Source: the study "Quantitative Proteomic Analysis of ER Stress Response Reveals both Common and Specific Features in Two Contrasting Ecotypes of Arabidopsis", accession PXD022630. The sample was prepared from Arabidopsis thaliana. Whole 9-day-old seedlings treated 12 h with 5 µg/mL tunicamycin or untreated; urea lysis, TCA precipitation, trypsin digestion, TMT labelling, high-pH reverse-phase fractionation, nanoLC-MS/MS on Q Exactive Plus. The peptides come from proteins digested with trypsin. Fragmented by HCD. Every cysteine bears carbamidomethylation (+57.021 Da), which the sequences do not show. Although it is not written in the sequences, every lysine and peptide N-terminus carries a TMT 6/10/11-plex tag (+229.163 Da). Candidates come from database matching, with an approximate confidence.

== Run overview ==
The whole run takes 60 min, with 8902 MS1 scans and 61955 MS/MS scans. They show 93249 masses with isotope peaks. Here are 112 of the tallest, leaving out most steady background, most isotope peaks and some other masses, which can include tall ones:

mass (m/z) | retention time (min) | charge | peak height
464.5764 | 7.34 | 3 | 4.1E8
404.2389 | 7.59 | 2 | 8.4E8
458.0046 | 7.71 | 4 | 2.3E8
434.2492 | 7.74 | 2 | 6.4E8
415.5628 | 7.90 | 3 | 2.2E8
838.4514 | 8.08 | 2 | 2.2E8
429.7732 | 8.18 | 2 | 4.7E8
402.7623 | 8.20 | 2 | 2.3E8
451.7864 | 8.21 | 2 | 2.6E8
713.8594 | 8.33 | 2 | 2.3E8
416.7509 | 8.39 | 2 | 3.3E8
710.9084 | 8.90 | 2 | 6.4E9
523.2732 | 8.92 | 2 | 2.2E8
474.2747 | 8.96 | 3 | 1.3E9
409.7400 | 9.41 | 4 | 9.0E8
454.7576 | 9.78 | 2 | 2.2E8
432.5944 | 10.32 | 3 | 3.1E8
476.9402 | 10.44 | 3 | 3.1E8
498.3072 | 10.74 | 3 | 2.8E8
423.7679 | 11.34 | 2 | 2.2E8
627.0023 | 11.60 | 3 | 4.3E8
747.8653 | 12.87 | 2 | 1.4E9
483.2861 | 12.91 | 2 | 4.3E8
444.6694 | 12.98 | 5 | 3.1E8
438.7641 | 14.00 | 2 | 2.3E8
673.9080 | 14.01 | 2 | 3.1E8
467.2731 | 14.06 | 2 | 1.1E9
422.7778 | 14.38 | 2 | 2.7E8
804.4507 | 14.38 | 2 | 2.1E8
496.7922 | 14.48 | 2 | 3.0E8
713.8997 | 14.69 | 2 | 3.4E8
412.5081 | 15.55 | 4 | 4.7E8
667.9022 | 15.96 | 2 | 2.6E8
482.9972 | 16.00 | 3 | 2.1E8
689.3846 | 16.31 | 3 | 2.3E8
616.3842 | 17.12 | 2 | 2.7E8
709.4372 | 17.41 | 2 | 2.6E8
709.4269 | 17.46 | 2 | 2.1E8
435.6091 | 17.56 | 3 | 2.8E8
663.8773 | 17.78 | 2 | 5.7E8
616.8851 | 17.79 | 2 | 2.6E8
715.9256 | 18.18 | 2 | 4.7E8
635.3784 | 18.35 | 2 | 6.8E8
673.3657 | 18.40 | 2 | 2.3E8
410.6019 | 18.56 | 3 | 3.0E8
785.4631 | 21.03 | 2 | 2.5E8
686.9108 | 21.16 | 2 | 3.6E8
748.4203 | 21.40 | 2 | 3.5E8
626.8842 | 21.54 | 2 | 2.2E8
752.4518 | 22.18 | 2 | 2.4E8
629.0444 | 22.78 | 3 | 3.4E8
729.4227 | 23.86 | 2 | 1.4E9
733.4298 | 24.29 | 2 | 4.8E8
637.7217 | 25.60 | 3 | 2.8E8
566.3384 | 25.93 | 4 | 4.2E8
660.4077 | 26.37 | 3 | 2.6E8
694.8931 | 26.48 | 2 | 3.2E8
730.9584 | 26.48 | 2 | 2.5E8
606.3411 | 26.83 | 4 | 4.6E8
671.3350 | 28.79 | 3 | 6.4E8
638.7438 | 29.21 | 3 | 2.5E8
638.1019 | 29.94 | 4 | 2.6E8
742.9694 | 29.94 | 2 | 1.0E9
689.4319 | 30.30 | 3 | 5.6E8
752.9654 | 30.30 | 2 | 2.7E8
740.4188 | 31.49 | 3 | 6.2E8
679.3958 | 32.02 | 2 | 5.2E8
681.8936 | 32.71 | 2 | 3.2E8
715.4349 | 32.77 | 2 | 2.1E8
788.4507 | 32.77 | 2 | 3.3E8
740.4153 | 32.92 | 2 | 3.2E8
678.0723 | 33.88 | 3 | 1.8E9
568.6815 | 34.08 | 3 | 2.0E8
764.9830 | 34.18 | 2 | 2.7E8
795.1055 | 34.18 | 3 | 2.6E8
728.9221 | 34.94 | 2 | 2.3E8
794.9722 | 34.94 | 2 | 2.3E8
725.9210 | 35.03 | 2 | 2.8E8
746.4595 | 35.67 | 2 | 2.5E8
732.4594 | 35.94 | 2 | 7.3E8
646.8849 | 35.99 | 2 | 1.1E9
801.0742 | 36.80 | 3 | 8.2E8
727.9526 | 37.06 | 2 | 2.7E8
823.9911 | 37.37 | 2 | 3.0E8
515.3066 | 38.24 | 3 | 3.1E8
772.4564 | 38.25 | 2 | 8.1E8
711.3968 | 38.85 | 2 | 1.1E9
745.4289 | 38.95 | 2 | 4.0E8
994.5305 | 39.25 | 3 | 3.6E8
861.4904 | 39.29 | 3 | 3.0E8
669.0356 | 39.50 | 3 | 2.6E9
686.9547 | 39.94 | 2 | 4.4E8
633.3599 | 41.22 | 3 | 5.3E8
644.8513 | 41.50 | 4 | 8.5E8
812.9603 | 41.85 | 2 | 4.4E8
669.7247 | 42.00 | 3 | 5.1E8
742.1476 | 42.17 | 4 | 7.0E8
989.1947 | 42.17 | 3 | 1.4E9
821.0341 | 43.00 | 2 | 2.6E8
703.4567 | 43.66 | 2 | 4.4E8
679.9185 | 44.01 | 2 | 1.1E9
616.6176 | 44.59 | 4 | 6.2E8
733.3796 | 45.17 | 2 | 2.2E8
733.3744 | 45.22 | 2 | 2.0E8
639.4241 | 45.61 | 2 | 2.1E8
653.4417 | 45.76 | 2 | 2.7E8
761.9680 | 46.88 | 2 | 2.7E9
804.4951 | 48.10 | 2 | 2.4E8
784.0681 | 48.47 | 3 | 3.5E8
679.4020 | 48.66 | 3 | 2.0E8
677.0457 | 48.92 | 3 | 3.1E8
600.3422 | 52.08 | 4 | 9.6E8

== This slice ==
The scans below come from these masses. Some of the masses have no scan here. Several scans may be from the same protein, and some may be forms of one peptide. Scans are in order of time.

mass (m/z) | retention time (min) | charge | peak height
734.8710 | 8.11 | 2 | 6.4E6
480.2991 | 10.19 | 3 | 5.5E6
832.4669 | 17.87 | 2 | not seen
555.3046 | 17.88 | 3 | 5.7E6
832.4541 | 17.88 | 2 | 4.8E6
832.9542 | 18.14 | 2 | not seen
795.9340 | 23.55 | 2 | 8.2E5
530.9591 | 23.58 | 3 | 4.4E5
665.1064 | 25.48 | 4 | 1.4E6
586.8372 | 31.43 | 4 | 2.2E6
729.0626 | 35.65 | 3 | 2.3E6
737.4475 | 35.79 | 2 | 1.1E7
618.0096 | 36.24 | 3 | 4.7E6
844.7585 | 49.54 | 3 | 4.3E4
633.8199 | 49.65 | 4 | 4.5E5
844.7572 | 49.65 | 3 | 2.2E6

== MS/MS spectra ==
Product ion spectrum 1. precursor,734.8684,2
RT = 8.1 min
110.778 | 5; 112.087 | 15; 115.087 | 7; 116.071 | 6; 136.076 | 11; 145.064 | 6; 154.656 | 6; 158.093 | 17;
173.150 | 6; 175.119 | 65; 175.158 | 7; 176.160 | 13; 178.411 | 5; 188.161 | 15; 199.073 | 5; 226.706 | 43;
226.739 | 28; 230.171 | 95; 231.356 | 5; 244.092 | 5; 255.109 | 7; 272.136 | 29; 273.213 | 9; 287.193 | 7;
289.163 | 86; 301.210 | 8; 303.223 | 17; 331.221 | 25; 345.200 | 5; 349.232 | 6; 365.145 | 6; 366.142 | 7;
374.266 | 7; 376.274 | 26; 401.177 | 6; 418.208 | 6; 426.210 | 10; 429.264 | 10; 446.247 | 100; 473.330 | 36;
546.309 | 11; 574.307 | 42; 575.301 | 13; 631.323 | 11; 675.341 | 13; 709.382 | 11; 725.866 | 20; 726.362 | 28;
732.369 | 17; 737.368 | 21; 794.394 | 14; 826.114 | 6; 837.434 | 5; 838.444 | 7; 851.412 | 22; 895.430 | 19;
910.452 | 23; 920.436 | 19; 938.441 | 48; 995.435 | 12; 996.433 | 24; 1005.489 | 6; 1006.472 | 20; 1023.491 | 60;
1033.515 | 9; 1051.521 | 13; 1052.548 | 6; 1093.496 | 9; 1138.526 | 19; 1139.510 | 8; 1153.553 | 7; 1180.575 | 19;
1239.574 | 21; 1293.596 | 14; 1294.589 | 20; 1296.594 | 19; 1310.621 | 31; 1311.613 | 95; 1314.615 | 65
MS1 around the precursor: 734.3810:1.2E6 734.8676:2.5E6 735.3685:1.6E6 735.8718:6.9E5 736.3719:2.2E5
Interpretation: TDQYGGSIENR (high)
Explained peaks: 446.247 [b2+]; 230.171 [tag ion]; 289.163 [y2+]; 175.119 [y1+]; 1023.491 [y9+]; 938.441 [b7+]; 574.307 [b3+]; 272.136 [y2-NH3+]; 726.362 [precursor-NH3++]; 331.221 [b1+]; 910.452 [a7+]; 851.412 [b6+]; 737.368 [b4+]; 725.866 [precursor-H2O++]; 1006.472 [y9-NH3+]; 920.436 [b7-H2O+]; 895.430 [y8+]; 1180.575 [b9+]; 1138.526 [y10+]; 303.223 [a1+]; 732.369 [y7+]; 158.093 [y1-NH3+]; 112.087 [imm. R-NH3]; 794.394 [b5+]; 575.301 [b3+ isotope]; 1051.521 [b8+]; 675.341 [y6+]; 136.076 [imm. Y]; 546.309 [a3+]; 709.382 [a4+]; 1033.515 [b8-H2O+]; 418.208 [y3+]; 365.145 [internal YGGS]; 145.064 [internal GS]; 1005.489 [y9-H2O+]; 401.177 [y3-NH3+]; 244.092 [internal DQ]

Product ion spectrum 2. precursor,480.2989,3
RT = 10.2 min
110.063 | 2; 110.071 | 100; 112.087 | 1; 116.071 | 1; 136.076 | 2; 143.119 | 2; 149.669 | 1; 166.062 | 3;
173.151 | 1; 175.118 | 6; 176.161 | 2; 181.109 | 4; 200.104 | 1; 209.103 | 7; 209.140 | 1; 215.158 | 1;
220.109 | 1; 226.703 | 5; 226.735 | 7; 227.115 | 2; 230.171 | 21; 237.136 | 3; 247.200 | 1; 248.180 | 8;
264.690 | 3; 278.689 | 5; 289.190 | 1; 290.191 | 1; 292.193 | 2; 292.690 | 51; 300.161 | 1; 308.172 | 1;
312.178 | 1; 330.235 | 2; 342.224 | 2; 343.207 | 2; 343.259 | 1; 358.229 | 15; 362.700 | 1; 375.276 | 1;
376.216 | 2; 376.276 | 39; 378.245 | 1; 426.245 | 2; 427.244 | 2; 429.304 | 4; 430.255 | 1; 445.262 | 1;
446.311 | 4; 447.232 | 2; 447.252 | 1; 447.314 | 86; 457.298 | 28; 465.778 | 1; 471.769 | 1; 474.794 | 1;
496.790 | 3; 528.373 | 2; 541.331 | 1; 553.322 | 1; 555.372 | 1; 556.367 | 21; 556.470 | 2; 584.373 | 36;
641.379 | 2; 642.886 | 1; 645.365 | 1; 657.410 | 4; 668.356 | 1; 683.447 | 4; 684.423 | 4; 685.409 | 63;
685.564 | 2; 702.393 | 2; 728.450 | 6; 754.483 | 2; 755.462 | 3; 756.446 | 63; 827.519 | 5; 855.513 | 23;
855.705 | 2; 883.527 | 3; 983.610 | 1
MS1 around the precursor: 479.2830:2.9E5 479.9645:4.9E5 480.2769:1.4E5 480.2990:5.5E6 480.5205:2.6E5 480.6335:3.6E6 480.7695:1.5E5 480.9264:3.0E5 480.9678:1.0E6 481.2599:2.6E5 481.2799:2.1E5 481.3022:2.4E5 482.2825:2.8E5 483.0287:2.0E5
Interpretation: QVVEAVHAK (fairly high)
Explained peaks: 110.071 [imm. H]; 447.314 [y2+]; 685.409 [b4+]; 756.446 [b5+]; 292.690 [y3++]; 376.276 [y1+]; 584.373 [y3+]; 457.298 [b2+]; 855.513 [b6+]; 556.367 [b3+]; 230.171 [tag ion]; 358.229 [b1+]; 209.103 [internal HA]; 728.450 [a5+]; 827.519 [a6+]; 657.410 [a4+]; 683.447 [y4+]; 181.109 [internal HA-CO]; 429.304 [a2+]; 496.790 [b7++]; 237.136 [internal VH]; 883.527 [y6+]; 754.483 [y5+]; 528.373 [a3+]; 342.224 [y4++]; 330.235 [a1+]; 541.331 [y8++]; 300.161 [internal VEA]; 308.172 [internal AVH]; 209.140 [internal VH-CO]

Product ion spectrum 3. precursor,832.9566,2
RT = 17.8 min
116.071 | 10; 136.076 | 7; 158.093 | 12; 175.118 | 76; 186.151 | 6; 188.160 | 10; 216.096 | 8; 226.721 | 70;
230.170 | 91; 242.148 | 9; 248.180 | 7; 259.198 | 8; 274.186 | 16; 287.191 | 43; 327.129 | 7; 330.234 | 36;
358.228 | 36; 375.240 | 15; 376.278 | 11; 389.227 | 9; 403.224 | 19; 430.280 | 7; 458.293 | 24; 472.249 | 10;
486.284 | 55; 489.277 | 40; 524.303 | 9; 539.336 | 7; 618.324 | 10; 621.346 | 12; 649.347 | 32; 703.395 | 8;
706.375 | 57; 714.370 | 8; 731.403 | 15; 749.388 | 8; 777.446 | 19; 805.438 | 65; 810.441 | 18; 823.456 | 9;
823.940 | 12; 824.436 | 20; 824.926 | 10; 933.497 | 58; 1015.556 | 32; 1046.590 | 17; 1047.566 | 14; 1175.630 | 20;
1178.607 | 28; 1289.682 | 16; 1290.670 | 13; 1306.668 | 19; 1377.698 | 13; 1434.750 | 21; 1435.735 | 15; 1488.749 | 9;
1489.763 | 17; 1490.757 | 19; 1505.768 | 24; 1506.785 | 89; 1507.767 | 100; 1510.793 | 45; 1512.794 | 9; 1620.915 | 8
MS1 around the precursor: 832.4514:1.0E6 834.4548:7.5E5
Interpretation: GAQYGVQLENTVR at M+1 (fairly high)
Explained peaks: 230.170 [tag ion]; 175.118 [y1+]; 805.438 [b6+]; 933.497 [b7+]; 706.375 [b5+]; 486.284 [b3+]; 287.191 [b1+]; 489.277 [y4+]; 358.228 [b2+]; 330.234 [a2+]; 1015.556 [y9+]; 649.347 [b4+]; 1178.607 [y10+]; 458.293 [a3+]; 824.436 [precursor-NH3++ isotope]; 1175.630 [b9+]; 1490.757 [b12+ isotope]; 1306.668 [y11+]; 777.446 [a6+]; 1489.763 [b12+]; 1046.590 [b8+]; 274.186 [y2+]; 1289.682 [b10+]; 731.403 [y6+]; 375.240 [y3+]; 1290.670 [b10+ isotope]; 1377.698 [y12+]; 158.093 [y1-NH3+]; 823.940 [precursor-NH3++]; 621.346 [a4+]; 472.249 [y4-NH3+]; 824.926 [precursor-NH3++ 2nd isotope]; 618.324 [y5+]; 823.456 [precursor-H2O++]; 242.148 [internal QL]; 216.096 [internal NT]; 714.370 [y6-NH3+]; 259.198 [a1+]; 136.076 [imm. Y]

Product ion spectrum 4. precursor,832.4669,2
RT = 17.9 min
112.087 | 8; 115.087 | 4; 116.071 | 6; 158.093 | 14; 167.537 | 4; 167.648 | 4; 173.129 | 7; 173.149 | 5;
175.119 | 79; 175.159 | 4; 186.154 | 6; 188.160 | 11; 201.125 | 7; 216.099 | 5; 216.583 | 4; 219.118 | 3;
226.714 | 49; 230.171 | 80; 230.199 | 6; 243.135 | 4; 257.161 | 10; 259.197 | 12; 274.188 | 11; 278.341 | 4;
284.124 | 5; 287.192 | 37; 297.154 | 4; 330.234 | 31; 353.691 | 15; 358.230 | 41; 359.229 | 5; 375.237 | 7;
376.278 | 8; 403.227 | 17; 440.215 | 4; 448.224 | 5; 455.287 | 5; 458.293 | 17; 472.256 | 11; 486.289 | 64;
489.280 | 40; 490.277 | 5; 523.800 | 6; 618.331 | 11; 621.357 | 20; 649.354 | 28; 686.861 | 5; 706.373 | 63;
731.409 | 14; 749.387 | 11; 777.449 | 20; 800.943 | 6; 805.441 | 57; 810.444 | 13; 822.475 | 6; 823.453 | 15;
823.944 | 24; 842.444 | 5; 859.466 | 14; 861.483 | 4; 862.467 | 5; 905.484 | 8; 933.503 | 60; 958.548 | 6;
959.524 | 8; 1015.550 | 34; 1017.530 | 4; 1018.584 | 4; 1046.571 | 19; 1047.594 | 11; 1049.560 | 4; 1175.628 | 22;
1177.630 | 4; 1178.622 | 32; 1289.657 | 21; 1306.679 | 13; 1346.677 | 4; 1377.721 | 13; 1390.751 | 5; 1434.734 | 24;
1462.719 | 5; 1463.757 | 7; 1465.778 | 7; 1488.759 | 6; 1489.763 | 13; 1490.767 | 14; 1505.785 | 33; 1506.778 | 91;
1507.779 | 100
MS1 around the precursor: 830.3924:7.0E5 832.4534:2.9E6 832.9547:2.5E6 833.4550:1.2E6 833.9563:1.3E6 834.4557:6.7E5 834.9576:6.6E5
Interpretation: GAQYGVQLENTVR (high)
Explained peaks: 230.171 [tag ion]; 175.119 [y1+]; 486.289 [b3+]; 706.373 [b5+]; 933.503 [b7+]; 805.441 [b6+]; 358.230 [b2+]; 489.280 [y4+]; 287.192 [b1+]; 1015.550 [y9+]; 1178.622 [y10+]; 330.234 [a2+]; 649.354 [b4+]; 823.944 [precursor-NH3++]; 1175.628 [b9+]; 1289.657 [b10+]; 777.449 [a6+]; 621.357 [a4+]; 458.293 [a3+]; 823.453 [precursor-H2O++]; 731.409 [y6+]; 859.466 [y7+]; 158.093 [y1-NH3+]; 1377.721 [y12+]; 1306.679 [y11+]; 259.197 [a1+]; 274.188 [y2+]; 472.256 [y4-NH3+]; 618.331 [y5+]; 257.161 [y2-NH3+]; 112.087 [imm. R-NH3]; 201.125 [internal TV]; 375.237 [y3+]; 173.129 [internal TV-CO]; 958.548 [y8+]; 359.229 [b2+ isotope]; 490.277 [y4+ isotope]; 842.444 [y7-NH3+]; 448.224 [internal QYGV]; 216.099 [internal NT]; 243.135 [internal LE]

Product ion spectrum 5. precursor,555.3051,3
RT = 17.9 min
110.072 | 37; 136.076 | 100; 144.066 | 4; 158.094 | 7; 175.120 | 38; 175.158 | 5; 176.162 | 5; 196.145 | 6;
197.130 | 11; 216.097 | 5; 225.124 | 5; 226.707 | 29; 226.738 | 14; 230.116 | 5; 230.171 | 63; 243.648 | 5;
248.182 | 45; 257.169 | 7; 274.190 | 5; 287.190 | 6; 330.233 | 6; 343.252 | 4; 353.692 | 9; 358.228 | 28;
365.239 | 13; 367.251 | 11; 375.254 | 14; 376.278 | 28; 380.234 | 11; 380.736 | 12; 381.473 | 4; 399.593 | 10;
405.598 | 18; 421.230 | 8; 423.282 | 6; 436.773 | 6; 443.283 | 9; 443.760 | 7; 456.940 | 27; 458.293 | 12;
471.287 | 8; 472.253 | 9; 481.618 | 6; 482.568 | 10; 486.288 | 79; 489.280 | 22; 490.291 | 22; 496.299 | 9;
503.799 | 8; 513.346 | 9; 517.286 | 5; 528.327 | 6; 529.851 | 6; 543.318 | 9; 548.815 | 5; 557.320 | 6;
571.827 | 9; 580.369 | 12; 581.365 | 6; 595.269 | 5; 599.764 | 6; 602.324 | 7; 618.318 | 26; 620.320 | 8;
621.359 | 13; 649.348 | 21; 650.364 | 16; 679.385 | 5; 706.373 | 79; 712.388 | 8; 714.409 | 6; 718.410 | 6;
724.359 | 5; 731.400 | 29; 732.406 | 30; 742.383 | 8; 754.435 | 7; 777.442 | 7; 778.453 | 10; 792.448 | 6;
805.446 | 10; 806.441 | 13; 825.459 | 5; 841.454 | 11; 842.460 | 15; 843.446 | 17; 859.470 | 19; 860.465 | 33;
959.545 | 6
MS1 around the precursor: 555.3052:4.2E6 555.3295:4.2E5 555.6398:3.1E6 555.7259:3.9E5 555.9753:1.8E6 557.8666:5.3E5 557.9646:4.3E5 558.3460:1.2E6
The same neutral mass as scan 4, at another charge and at about the same time. The peaks in common include scan 4's b5+, b6+, y1+, y2+, y4+, y5+, y6+ and y7+.
Interpretation: GAQYGVQLENTVR (fairly high)
Explained peaks: 136.076 [imm. Y]; 486.288 [b3+]; 706.373 [b5+]; 230.171 [tag ion]; 175.120 [y1+]; 731.400 [y6+]; 358.228 [b2+]; 618.318 [y5+]; 489.280 [y4+]; 649.348 [b4+]; 859.470 [y7+]; 842.460 [y7-NH3+]; 621.359 [a4+]; 458.293 [a3+]; 841.454 [y7-H2O+]; 805.446 [b6+]; 472.253 [y4-NH3+]; 421.230 [y7-H2O++]; 257.169 [y2-NH3+]; 158.094 [y1-NH3+]; 777.442 [a6+]; 287.190 [b1+]; 330.233 [a2+]; 216.097 [internal NT]; 274.190 [y2+]

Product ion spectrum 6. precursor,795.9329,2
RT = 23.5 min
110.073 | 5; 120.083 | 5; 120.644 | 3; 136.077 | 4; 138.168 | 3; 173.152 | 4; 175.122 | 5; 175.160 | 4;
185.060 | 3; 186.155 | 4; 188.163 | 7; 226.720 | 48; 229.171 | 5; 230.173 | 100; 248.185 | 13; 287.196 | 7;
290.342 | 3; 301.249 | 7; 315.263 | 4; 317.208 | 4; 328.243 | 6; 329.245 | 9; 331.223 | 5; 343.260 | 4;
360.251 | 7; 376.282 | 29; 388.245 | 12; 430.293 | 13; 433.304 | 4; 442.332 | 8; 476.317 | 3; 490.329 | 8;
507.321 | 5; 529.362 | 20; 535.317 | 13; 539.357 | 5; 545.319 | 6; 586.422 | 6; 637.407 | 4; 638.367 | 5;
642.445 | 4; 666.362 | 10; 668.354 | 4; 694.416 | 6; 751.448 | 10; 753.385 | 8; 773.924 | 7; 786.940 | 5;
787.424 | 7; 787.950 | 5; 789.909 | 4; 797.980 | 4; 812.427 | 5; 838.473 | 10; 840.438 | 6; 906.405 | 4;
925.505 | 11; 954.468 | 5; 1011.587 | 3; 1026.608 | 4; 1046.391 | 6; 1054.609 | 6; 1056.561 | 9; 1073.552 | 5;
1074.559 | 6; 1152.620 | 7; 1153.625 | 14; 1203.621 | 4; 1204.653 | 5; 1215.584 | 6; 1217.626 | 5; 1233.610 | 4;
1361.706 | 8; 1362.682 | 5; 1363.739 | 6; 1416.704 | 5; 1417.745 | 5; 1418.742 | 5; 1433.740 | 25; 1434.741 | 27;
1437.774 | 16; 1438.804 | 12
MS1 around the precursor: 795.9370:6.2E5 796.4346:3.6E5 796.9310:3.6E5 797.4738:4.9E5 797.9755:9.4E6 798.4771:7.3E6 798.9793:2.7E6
Interpretation: GTFMSSGGFNK (high)
Explained peaks: 230.173 [tag ion]; 376.282 [y1+]; 535.317 [b3+]; 388.245 [b2+]; 925.505 [y7+]; 838.473 [y6+]; 751.448 [y5+]; 666.362 [b4+]; 1056.561 [y8+]; 490.329 [y2+]; 753.385 [b5+]; 287.196 [b1+]; 787.424 [precursor-NH3++]; 360.251 [a2+]; 1215.584 [b10+]; 694.416 [y4+]; 840.438 [b6+]; 507.321 [a3+]; 120.083 [imm. F]; 638.367 [a4+]; 812.427 [a6+]; 954.468 [b8+]; 786.940 [precursor-H2O++]; 1203.621 [y9+]; 637.407 [y3+]

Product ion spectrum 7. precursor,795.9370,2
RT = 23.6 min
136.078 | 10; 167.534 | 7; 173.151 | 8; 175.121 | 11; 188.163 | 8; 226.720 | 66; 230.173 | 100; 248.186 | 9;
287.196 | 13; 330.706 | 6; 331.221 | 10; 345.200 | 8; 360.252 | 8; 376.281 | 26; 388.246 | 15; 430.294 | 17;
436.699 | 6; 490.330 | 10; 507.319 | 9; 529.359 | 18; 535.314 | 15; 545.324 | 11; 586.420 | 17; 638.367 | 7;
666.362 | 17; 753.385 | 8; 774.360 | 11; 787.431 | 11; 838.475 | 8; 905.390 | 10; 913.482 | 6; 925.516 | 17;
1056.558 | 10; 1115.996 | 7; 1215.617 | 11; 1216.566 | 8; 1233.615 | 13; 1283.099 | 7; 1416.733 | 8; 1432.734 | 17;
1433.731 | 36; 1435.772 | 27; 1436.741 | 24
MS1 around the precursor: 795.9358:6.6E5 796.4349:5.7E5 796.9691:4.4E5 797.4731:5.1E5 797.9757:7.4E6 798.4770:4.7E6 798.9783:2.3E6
The same precursor as scan 6 and at about the same time. Shared peaks include that scan's b3+, b4+, b5+, y1+, y2+, y6+, y7+ and y8+.
Interpretation: GTFMSSGGFNK (high)
Explained peaks: 230.173 [tag ion]; 376.281 [y1+]; 666.362 [b4+]; 925.516 [y7+]; 535.314 [b3+]; 388.246 [b2+]; 287.196 [b1+]; 787.431 [precursor-NH3++]; 1215.617 [b10+]; 1056.558 [y8+]; 490.330 [y2+]; 507.319 [a3+]; 838.475 [y6+]; 753.385 [b5+]; 360.252 [a2+]; 638.367 [a4+]

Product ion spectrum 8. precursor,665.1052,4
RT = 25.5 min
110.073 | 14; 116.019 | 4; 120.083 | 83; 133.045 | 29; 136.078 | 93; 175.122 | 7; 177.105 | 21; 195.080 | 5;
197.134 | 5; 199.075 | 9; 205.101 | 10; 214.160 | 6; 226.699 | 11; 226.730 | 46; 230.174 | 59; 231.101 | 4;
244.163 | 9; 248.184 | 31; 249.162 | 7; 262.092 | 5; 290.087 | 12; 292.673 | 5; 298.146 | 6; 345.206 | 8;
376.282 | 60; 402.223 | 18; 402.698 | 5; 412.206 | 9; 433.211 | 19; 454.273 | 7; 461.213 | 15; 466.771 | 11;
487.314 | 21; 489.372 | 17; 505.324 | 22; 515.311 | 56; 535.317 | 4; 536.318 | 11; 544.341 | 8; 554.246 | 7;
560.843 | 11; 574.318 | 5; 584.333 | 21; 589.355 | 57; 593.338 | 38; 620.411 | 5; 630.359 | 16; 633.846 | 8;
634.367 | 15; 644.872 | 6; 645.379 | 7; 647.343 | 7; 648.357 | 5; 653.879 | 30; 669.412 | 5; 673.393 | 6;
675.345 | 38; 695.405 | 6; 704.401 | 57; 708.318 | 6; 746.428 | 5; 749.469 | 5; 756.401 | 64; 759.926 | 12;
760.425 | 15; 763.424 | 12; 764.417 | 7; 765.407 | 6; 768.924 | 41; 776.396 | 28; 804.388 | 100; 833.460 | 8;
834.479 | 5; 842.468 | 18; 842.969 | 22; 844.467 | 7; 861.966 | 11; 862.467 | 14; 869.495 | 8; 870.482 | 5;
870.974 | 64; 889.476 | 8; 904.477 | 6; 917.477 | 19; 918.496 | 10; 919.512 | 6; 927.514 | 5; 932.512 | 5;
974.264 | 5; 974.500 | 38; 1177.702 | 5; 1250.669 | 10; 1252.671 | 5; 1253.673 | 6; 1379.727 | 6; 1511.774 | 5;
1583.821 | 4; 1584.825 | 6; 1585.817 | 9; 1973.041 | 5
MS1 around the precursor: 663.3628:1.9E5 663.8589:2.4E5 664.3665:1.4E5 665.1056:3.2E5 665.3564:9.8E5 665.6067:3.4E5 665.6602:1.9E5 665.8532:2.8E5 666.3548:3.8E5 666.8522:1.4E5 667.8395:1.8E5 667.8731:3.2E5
Interpretation: DGICEIGFETEGKEEEK (high)
Explained peaks: 804.388 [b5+]; 120.083 [imm. F]; 870.974 [y11++]; 376.282 [y1+]; 230.174 [tag ion]; 704.401 [y8++]; 589.355 [y6++]; 515.311 [b3+]; 768.924 [y9++]; 675.345 [b4+]; 974.500 [b7+]; 653.879 [y7++]; 133.045 [imm. C(cam)]; 776.396 [a5+]; 842.969 [y10++ isotope]; 505.324 [y2+]; 487.314 [a3+]; 177.105 [internal GF-CO]; 917.477 [b6+]; 402.223 [b2+]; 842.468 [y10++]; 634.367 [y3+]; 760.425 [y9-H2O++ isotope]; 862.467 [y11-NH3++]; 759.926 [y9-H2O++]; 763.424 [y4+]; 290.087 [internal CE]; 861.966 [y11-H2O++]; 560.843 [y5++]; 918.496 [y12-H2O++]; 205.101 [internal GF]; 244.163 [y2-H2O++]; 345.206 [b1+]; 889.476 [a6+]; 833.460 [y10-H2O++]; 544.341 [internal EGK]; 647.343 [a4+]; 645.379 [internal TEGK]; 764.417 [y4+ isotope]; 644.872 [y7-H2O++]; 673.393 [internal EGKE]; 695.405 [y8-H2O++]; 765.407 [y4+ 2nd isotope]; 927.514 [y12++]; 648.357 [a4+ isotope]; 262.092 [internal CE-CO]; 1177.702 [y6+]; 231.101 [internal ET]

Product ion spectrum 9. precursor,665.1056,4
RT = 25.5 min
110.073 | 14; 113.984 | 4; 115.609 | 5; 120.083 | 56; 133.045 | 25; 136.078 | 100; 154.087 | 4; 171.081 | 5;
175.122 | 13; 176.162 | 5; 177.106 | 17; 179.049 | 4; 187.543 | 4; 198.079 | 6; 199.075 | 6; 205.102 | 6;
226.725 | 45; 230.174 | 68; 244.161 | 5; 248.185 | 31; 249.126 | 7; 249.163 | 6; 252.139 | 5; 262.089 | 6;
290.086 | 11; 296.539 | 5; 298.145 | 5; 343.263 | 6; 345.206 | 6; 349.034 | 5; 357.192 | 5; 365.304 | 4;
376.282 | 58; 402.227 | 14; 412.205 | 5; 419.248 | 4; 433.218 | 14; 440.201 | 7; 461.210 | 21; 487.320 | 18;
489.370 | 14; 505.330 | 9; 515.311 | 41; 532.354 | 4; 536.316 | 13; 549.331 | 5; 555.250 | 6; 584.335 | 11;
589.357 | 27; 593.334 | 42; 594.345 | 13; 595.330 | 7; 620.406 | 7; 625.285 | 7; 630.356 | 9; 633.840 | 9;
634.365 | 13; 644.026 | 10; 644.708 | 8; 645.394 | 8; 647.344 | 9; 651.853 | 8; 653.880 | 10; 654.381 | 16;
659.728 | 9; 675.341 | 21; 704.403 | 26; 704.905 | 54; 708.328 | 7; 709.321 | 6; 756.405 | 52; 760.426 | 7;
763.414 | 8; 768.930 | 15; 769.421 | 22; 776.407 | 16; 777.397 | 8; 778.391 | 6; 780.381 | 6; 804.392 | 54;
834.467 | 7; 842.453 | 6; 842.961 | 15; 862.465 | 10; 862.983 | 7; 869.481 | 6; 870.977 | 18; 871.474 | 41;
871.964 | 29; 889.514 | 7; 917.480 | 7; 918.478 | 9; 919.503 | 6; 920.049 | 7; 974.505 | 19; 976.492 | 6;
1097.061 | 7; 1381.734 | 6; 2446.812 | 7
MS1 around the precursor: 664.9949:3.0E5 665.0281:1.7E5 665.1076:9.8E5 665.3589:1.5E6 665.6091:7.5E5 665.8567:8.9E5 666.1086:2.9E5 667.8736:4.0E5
Same precursor as scan 8 and at about the same time. Recurring here: scan 8's y3+, y4+, y6++, y7++, y8++, y9++, y10++ and y11++.
Interpretation: DGICEIGFETEGKEEEK (high)
Explained peaks: 230.174 [tag ion]; 376.282 [y1+]; 120.083 [imm. F]; 804.392 [b5+]; 515.311 [b3+]; 589.357 [y6++]; 704.403 [y8++]; 133.045 [imm. C(cam)]; 769.421 [y9++ isotope]; 675.341 [b4+]; 974.505 [b7+]; 870.977 [y11++]; 487.320 [a3+]; 654.381 [y7++ isotope]; 776.407 [a5+]; 768.930 [y9++]; 402.227 [b2+]; 634.365 [y3+]; 653.880 [y7++]; 862.465 [y11-NH3++]; 505.330 [y2+]; 647.344 [a4+]; 763.414 [y4+]; 645.394 [internal TEGK]; 760.426 [y9-NH3++]; 917.480 [b6+]; 842.453 [y10++]; 345.206 [b1+]; 244.161 [y2-H2O++]

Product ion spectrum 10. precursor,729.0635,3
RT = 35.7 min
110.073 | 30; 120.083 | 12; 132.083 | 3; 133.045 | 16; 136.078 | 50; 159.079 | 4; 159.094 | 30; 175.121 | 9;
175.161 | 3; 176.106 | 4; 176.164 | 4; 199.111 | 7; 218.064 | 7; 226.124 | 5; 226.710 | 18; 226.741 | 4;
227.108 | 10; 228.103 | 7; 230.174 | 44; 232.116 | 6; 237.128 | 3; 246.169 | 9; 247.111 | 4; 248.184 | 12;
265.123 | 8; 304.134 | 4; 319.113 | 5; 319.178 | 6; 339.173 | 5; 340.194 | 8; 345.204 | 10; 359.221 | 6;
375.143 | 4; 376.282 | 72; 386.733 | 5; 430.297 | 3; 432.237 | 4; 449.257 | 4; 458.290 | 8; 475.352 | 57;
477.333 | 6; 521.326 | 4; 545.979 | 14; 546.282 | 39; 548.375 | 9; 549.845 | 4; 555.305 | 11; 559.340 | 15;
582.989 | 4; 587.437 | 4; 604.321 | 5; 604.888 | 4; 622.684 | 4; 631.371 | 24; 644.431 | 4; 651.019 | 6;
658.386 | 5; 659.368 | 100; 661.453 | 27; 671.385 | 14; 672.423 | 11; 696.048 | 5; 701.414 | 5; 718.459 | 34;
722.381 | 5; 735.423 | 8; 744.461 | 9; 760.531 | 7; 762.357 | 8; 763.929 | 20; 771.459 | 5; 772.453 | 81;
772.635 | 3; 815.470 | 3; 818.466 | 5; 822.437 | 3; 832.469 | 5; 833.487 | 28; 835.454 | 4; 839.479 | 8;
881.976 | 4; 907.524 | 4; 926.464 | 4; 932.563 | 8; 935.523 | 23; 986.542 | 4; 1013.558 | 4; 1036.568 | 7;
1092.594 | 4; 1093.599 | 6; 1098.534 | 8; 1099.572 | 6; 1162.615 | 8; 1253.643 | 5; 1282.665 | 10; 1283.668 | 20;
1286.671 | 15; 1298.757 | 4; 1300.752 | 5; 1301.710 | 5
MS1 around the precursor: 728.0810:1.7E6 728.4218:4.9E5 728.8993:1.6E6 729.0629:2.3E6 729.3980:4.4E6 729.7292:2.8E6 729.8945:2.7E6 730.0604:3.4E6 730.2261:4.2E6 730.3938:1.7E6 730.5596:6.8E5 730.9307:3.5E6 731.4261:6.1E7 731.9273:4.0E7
Interpretation: DSNLIYTGCVDGWVK (high)
Explained peaks: 659.368 [b4+]; 772.453 [b5+]; 376.282 [y1+]; 475.352 [y2+]; 136.078 [imm. Y]; 230.174 [tag ion]; 546.282 [b3+]; 718.459 [y4+]; 159.094 [imm. W]; 833.487 [y5+]; 631.371 [a4+]; 935.523 [b6+]; 133.045 [imm. C(cam)]; 345.204 [b1+]; 744.461 [a5+]; 932.563 [y6+]; 265.123 [internal YT]; 218.064 [internal GC]; 1036.568 [b7+]; 1093.599 [b8+]; 319.113 [internal TGC]; 907.524 [a6+]; 432.237 [b2+]; 159.079 [internal TG]; 247.111 [internal YT-H2O]; 375.143 [internal CVD]; 1092.594 [y7+]; 237.128 [internal YT-CO]; 815.470 [y5-H2O+]

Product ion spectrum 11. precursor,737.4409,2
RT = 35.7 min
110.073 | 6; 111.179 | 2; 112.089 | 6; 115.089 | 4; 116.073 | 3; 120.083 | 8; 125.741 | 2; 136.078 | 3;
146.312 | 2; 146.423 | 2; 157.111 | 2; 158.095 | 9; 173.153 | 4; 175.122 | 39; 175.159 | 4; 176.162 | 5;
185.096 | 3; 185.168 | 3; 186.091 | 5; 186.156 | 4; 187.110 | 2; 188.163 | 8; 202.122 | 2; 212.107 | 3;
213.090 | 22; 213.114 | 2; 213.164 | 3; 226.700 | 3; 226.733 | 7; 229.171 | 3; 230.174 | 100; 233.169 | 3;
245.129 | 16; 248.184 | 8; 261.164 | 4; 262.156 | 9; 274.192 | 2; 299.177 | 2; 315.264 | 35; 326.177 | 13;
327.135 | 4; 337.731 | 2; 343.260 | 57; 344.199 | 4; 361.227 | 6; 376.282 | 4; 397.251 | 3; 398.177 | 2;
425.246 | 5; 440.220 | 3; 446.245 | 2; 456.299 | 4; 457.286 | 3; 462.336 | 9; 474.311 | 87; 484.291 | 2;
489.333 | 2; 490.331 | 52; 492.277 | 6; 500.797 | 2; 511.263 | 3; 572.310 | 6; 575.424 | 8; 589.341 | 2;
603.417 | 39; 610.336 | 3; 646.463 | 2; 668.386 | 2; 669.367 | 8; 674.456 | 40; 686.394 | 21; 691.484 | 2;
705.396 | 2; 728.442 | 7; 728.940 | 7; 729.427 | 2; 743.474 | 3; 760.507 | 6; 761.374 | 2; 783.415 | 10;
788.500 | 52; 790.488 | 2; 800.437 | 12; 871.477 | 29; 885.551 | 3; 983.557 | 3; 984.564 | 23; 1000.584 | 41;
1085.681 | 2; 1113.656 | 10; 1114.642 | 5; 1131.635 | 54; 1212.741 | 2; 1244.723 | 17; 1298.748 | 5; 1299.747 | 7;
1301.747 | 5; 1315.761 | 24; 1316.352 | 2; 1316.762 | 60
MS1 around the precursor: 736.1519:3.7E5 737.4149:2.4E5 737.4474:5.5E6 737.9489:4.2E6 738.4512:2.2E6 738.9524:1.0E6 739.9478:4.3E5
Interpretation: LFIANPDLVSR (high)
Explained peaks: 230.174 [tag ion]; 474.311 [y4+]; 343.260 [b1+]; 1131.635 [y10+]; 490.331 [b2+]; 788.500 [b5+]; 1000.584 [b7+]; 674.456 [b4+]; 175.122 [y1+]; 603.417 [b3+]; 315.264 [a1+]; 871.477 [y8+]; 984.564 [y9+]; 213.090 [internal PD]; 686.394 [y6+]; 245.129 [y2-NH3+]; 326.177 [internal PDL]; 800.437 [y7+]; 783.415 [y7-NH3+]; 158.095 [y1-NH3+]; 462.336 [a2+]; 262.156 [y2+]; 669.367 [y6-NH3+]; 575.424 [a3+]; 120.083 [imm. F]; 728.940 [precursor-NH3++]; 728.442 [precursor-H2O++]; 112.089 [imm. R-NH3]; 361.227 [y3+]; 572.310 [y5-NH3+]; 760.507 [a5+]; 425.246 [internal PDLV]; 186.091 [internal AN]; 344.199 [y3-NH3+]; 261.164 [internal FI]; 456.299 [y4-H2O+]; 327.135 [internal NPD]; 983.557 [b7-NH3+]; 185.168 [internal LV-CO]; 457.286 [y4-NH3+]; 212.107 [internal NP]; 213.164 [internal LV]; 233.169 [internal FI-CO]; 185.096 [internal PD-CO]; 885.551 [b6+]; 440.220 [internal NPDL]; 589.341 [y5+]; 157.111 [y1-H2O+]; 398.177 [internal ANPD]; 646.463 [a4+]; 1212.741 [b9+]; 187.110 [internal VS]; 668.386 [y6-H2O+]; 446.245 [internal FIAN]; 299.177 [internal IAN]

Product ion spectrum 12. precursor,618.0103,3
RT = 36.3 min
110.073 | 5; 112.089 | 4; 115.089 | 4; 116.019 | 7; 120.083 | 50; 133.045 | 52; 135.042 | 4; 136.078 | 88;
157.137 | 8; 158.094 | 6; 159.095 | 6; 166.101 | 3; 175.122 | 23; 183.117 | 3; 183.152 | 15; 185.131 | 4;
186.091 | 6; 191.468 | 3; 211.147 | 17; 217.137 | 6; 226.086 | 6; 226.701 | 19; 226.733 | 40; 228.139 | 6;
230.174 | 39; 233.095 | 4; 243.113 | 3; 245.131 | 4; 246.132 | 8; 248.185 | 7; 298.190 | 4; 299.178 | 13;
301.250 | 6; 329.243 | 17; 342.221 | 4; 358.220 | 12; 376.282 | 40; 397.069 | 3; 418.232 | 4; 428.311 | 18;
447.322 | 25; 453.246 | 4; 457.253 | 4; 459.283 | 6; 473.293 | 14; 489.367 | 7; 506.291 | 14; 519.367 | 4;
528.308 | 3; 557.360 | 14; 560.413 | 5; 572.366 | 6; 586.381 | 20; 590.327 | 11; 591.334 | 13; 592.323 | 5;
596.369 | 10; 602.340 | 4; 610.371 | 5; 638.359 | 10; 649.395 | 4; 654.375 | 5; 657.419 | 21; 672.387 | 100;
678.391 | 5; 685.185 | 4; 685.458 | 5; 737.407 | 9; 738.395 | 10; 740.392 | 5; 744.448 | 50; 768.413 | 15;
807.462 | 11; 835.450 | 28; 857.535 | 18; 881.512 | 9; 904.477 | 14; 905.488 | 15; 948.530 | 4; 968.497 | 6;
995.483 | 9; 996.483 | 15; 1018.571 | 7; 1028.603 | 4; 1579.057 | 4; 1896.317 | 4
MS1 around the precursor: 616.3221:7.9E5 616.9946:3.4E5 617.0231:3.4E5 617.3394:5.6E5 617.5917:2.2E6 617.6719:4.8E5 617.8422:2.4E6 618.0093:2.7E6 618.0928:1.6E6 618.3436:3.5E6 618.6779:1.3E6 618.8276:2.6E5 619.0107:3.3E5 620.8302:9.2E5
Interpretation: VVEDYCLSALNAIR (high)
Explained peaks: 672.387 [b4+]; 136.078 [imm. Y]; 133.045 [imm. C(cam)]; 744.448 [y7+]; 230.174 [tag ion]; 835.450 [b5+]; 175.122 [y1+]; 657.419 [y6+]; 586.381 [y5+]; 857.535 [y8+]; 428.311 [b2+]; 329.243 [b1+]; 473.293 [y4+]; 557.360 [b3+]; 299.178 [internal ALN]; 807.462 [a5+]; 995.483 [b6+]; 158.094 [y1-NH3+]; 301.250 [a1+]; 654.375 [b4-H2O+]; 112.089 [imm. R-NH3]; 342.221 [y3-NH3+]

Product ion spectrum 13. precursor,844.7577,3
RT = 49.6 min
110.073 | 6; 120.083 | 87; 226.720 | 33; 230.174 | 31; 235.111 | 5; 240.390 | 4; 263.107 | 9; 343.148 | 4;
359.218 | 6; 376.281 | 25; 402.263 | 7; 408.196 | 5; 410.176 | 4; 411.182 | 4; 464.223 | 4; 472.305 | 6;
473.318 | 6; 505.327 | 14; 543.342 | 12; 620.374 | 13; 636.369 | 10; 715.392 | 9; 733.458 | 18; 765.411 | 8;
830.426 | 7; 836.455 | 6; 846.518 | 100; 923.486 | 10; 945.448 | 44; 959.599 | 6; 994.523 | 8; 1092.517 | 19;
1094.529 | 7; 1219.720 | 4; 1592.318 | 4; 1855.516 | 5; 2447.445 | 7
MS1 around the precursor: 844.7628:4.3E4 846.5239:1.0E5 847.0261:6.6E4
Interpretation: ELAGDDDFFDALASAEMEK (high)
Explained peaks: 120.083 [imm. F]; 945.448 [b7+]; 230.174 [tag ion]; 376.281 [y1+]; 1092.517 [b8+]; 505.327 [y2+]; 543.342 [b3+]; 636.369 [y3+]; 923.486 [y6+]; 263.107 [internal DF]; 715.392 [b5+]; 765.411 [y4+]; 994.523 [y7+]; 830.426 [b6+]; 472.305 [b2+]; 359.218 [b1+]; 836.455 [y5+]; 235.111 [internal DF-CO]; 410.176 [internal DFF]

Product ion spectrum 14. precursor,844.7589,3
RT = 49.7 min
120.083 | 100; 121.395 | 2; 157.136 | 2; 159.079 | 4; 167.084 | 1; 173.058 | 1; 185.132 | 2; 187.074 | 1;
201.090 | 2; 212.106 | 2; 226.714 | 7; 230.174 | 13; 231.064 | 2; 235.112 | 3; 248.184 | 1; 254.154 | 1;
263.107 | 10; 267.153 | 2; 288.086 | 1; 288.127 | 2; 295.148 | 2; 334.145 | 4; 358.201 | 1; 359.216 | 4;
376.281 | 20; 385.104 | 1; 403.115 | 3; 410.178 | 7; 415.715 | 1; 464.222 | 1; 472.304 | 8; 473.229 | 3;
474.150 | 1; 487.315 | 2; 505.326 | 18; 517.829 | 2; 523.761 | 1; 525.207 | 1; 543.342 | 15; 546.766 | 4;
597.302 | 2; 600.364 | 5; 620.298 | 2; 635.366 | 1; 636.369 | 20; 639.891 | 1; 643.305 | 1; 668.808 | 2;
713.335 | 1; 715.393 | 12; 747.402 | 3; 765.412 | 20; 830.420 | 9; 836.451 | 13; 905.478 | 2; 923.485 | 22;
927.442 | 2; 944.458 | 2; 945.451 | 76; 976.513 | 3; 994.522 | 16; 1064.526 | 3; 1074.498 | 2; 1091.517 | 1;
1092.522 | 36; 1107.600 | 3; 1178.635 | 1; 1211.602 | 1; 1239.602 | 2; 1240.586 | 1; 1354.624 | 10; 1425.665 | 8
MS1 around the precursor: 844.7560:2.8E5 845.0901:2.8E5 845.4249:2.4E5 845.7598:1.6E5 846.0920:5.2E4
The same precursor as scan 13 and at about the same time. The peaks in common include scan 13's b8+, y1+, y2+, y3+, y4+, y5+, y6+ and y7+.
Interpretation: ELAGDDDFFDALASAEMEK (high)
Explained peaks: 120.083 [imm. F]; 945.451 [b7+]; 1092.522 [b8+]; 923.485 [y6+]; 765.412 [y4+]; 636.369 [y3+]; 376.281 [y1+]; 505.326 [y2+]; 994.522 [y7+]; 543.342 [b3+]; 230.174 [tag ion]; 836.451 [y5+]; 715.393 [b5+]; 1354.624 [b10+]; 263.107 [internal DF]; 830.420 [b6+]; 472.304 [b2+]; 1425.665 [b11+]; 410.178 [internal DFF]; 600.364 [b4+]; 159.079 [internal AS]; 334.145 [internal FDA]; 359.216 [b1+]; 747.402 [y4-H2O+]; 403.115 [internal GDDD]; 1064.526 [a8+]; 1107.600 [y8+]; 235.112 [internal DF-CO]; 976.513 [y7-H2O+]; 1239.602 [b9+]; 231.064 [internal DD]; 927.442 [b7-H2O+]; 905.478 [y6-H2O+]; 185.132 [internal LA]; 267.153 [internal FF-CO]; 288.127 [internal SAE]; 487.315 [y2-H2O+]; 157.136 [internal LA-CO]; 295.148 [internal FF]; 201.090 [internal AE]; 187.074 [internal DA]; 173.058 [internal GD]; 288.086 [internal GDD]; 1240.586 [b9+ isotope]; 525.207 [internal DDFF]; 1211.602 [a9+]

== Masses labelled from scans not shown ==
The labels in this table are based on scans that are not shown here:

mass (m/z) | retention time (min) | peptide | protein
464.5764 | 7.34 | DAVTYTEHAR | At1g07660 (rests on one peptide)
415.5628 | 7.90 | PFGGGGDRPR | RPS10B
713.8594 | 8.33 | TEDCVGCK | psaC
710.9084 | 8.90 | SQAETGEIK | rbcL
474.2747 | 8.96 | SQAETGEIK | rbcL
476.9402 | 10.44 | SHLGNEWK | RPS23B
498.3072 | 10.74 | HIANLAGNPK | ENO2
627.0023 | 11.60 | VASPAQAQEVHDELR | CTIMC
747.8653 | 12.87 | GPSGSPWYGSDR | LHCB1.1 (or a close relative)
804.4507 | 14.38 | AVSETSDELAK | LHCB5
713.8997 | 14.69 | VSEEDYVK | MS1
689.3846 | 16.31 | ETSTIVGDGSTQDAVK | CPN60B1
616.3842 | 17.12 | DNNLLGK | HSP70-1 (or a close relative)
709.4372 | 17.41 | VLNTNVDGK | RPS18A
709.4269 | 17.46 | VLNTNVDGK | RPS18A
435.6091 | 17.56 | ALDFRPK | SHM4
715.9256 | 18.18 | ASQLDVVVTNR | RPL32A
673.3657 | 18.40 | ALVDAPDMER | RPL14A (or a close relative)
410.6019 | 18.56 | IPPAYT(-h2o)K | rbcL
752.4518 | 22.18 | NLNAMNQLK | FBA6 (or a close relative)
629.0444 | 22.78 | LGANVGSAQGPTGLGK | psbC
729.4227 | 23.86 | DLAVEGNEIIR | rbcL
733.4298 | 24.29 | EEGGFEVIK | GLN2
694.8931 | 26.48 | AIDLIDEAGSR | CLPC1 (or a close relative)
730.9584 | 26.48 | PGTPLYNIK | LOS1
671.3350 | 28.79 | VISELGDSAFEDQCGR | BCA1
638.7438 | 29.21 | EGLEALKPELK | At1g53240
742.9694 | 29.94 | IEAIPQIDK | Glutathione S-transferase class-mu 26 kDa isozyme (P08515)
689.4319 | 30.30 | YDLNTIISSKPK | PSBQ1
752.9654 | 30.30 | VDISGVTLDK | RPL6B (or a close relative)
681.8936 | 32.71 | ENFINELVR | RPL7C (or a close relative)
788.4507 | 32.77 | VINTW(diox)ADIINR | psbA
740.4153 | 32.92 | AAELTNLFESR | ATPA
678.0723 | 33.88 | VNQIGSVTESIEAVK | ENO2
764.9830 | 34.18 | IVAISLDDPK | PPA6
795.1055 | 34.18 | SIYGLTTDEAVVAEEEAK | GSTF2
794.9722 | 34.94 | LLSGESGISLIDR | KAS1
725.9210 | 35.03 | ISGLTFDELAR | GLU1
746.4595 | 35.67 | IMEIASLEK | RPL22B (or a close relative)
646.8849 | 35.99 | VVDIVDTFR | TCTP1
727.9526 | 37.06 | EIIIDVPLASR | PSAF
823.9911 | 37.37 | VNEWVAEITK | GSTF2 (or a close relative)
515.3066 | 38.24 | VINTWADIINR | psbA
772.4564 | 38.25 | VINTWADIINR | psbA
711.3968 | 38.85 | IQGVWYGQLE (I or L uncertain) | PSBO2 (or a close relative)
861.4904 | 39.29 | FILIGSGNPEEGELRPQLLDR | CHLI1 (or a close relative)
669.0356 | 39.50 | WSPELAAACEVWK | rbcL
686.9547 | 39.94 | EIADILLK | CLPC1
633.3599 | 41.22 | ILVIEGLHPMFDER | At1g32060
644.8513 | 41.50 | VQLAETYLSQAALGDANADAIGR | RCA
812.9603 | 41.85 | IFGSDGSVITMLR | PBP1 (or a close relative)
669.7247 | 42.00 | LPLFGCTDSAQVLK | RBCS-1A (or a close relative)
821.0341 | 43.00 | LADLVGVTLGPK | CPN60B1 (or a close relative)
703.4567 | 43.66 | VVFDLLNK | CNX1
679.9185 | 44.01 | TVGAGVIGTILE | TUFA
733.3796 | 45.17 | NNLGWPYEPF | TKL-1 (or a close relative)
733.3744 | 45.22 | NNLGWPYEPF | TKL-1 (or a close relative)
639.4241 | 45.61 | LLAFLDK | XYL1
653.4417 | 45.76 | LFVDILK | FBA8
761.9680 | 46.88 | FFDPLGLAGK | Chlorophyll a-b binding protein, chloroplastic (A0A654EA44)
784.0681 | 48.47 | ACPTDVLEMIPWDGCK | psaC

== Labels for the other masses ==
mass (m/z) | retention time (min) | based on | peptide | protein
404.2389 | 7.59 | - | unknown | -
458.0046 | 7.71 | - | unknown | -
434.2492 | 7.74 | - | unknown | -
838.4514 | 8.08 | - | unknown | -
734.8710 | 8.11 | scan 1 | TDQYGGSIENR | a variant or close relative of OPR3
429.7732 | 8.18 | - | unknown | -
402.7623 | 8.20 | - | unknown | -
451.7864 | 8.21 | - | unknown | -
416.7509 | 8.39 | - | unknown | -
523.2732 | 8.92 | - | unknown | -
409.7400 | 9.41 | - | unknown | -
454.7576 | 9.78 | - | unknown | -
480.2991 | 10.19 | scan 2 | QVVEAVHAK | OPR3
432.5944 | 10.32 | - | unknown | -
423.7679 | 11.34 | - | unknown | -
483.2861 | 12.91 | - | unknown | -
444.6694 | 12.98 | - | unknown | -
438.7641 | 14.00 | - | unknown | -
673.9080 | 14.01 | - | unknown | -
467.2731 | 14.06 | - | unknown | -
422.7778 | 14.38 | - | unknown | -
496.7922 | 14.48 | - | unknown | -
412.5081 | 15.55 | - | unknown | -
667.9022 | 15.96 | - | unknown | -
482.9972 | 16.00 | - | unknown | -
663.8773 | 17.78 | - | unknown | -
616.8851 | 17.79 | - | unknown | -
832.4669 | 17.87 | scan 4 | GAQYGVQLENTVR | CHI3
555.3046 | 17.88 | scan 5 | GAQYGVQLENTVR | CHI3
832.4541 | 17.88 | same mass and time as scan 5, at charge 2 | GAQYGVQLENTVR | CHI3
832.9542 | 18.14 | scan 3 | GAQYGVQLENTVR at M+1 | CHI3
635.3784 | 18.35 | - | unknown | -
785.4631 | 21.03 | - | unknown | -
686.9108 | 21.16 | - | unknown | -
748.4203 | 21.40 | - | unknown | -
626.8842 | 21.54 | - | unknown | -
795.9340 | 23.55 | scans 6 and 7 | GTFMSSGGFNK | OPR3
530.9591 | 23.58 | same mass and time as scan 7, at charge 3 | GTFMSSGGFNK | OPR3
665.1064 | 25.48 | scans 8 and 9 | DGICEIGFETEGKEEEK | CHI3
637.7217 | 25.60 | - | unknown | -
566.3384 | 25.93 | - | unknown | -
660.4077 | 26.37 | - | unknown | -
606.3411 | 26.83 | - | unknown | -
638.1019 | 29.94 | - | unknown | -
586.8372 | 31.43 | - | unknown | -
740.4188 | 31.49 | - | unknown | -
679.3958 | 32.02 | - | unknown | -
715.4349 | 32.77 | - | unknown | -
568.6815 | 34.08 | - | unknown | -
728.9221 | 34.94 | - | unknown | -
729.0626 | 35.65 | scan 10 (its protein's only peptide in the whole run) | DSNLIYTGCVDGWVK | SSL4 (rests on one peptide)
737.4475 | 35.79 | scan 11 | LFIANPDLVSR | OPR3
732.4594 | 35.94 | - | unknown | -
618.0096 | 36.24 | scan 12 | VVEDYCLSALNAIR | OPR3
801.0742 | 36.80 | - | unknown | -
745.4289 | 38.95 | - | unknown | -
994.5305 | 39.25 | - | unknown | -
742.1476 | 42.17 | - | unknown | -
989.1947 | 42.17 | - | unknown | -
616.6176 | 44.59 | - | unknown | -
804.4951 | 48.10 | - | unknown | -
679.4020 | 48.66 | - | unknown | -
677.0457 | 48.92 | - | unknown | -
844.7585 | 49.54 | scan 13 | ELAGDDDFFDALASAEMEK | CHI3
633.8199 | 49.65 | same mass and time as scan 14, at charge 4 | ELAGDDDFFDALASAEMEK | CHI3
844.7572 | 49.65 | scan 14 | ELAGDDDFFDALASAEMEK | CHI3
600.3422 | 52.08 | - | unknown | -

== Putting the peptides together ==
- Scans 1, 2, 6, 7, 11 and 12: 5 peptides of 12-oxophytodienoate reductase 3 (OPR3, Q9FUP0) or of its close relatives.
- Scans 3, 4, 5, 8, 9, 13 and 14: 3 peptides of Probable chalcone--flavanone isomerase 3 (CHI3, Q8VZW3). These scans cover residues 68-86, 98-110 and 153-169 of its 209 residues.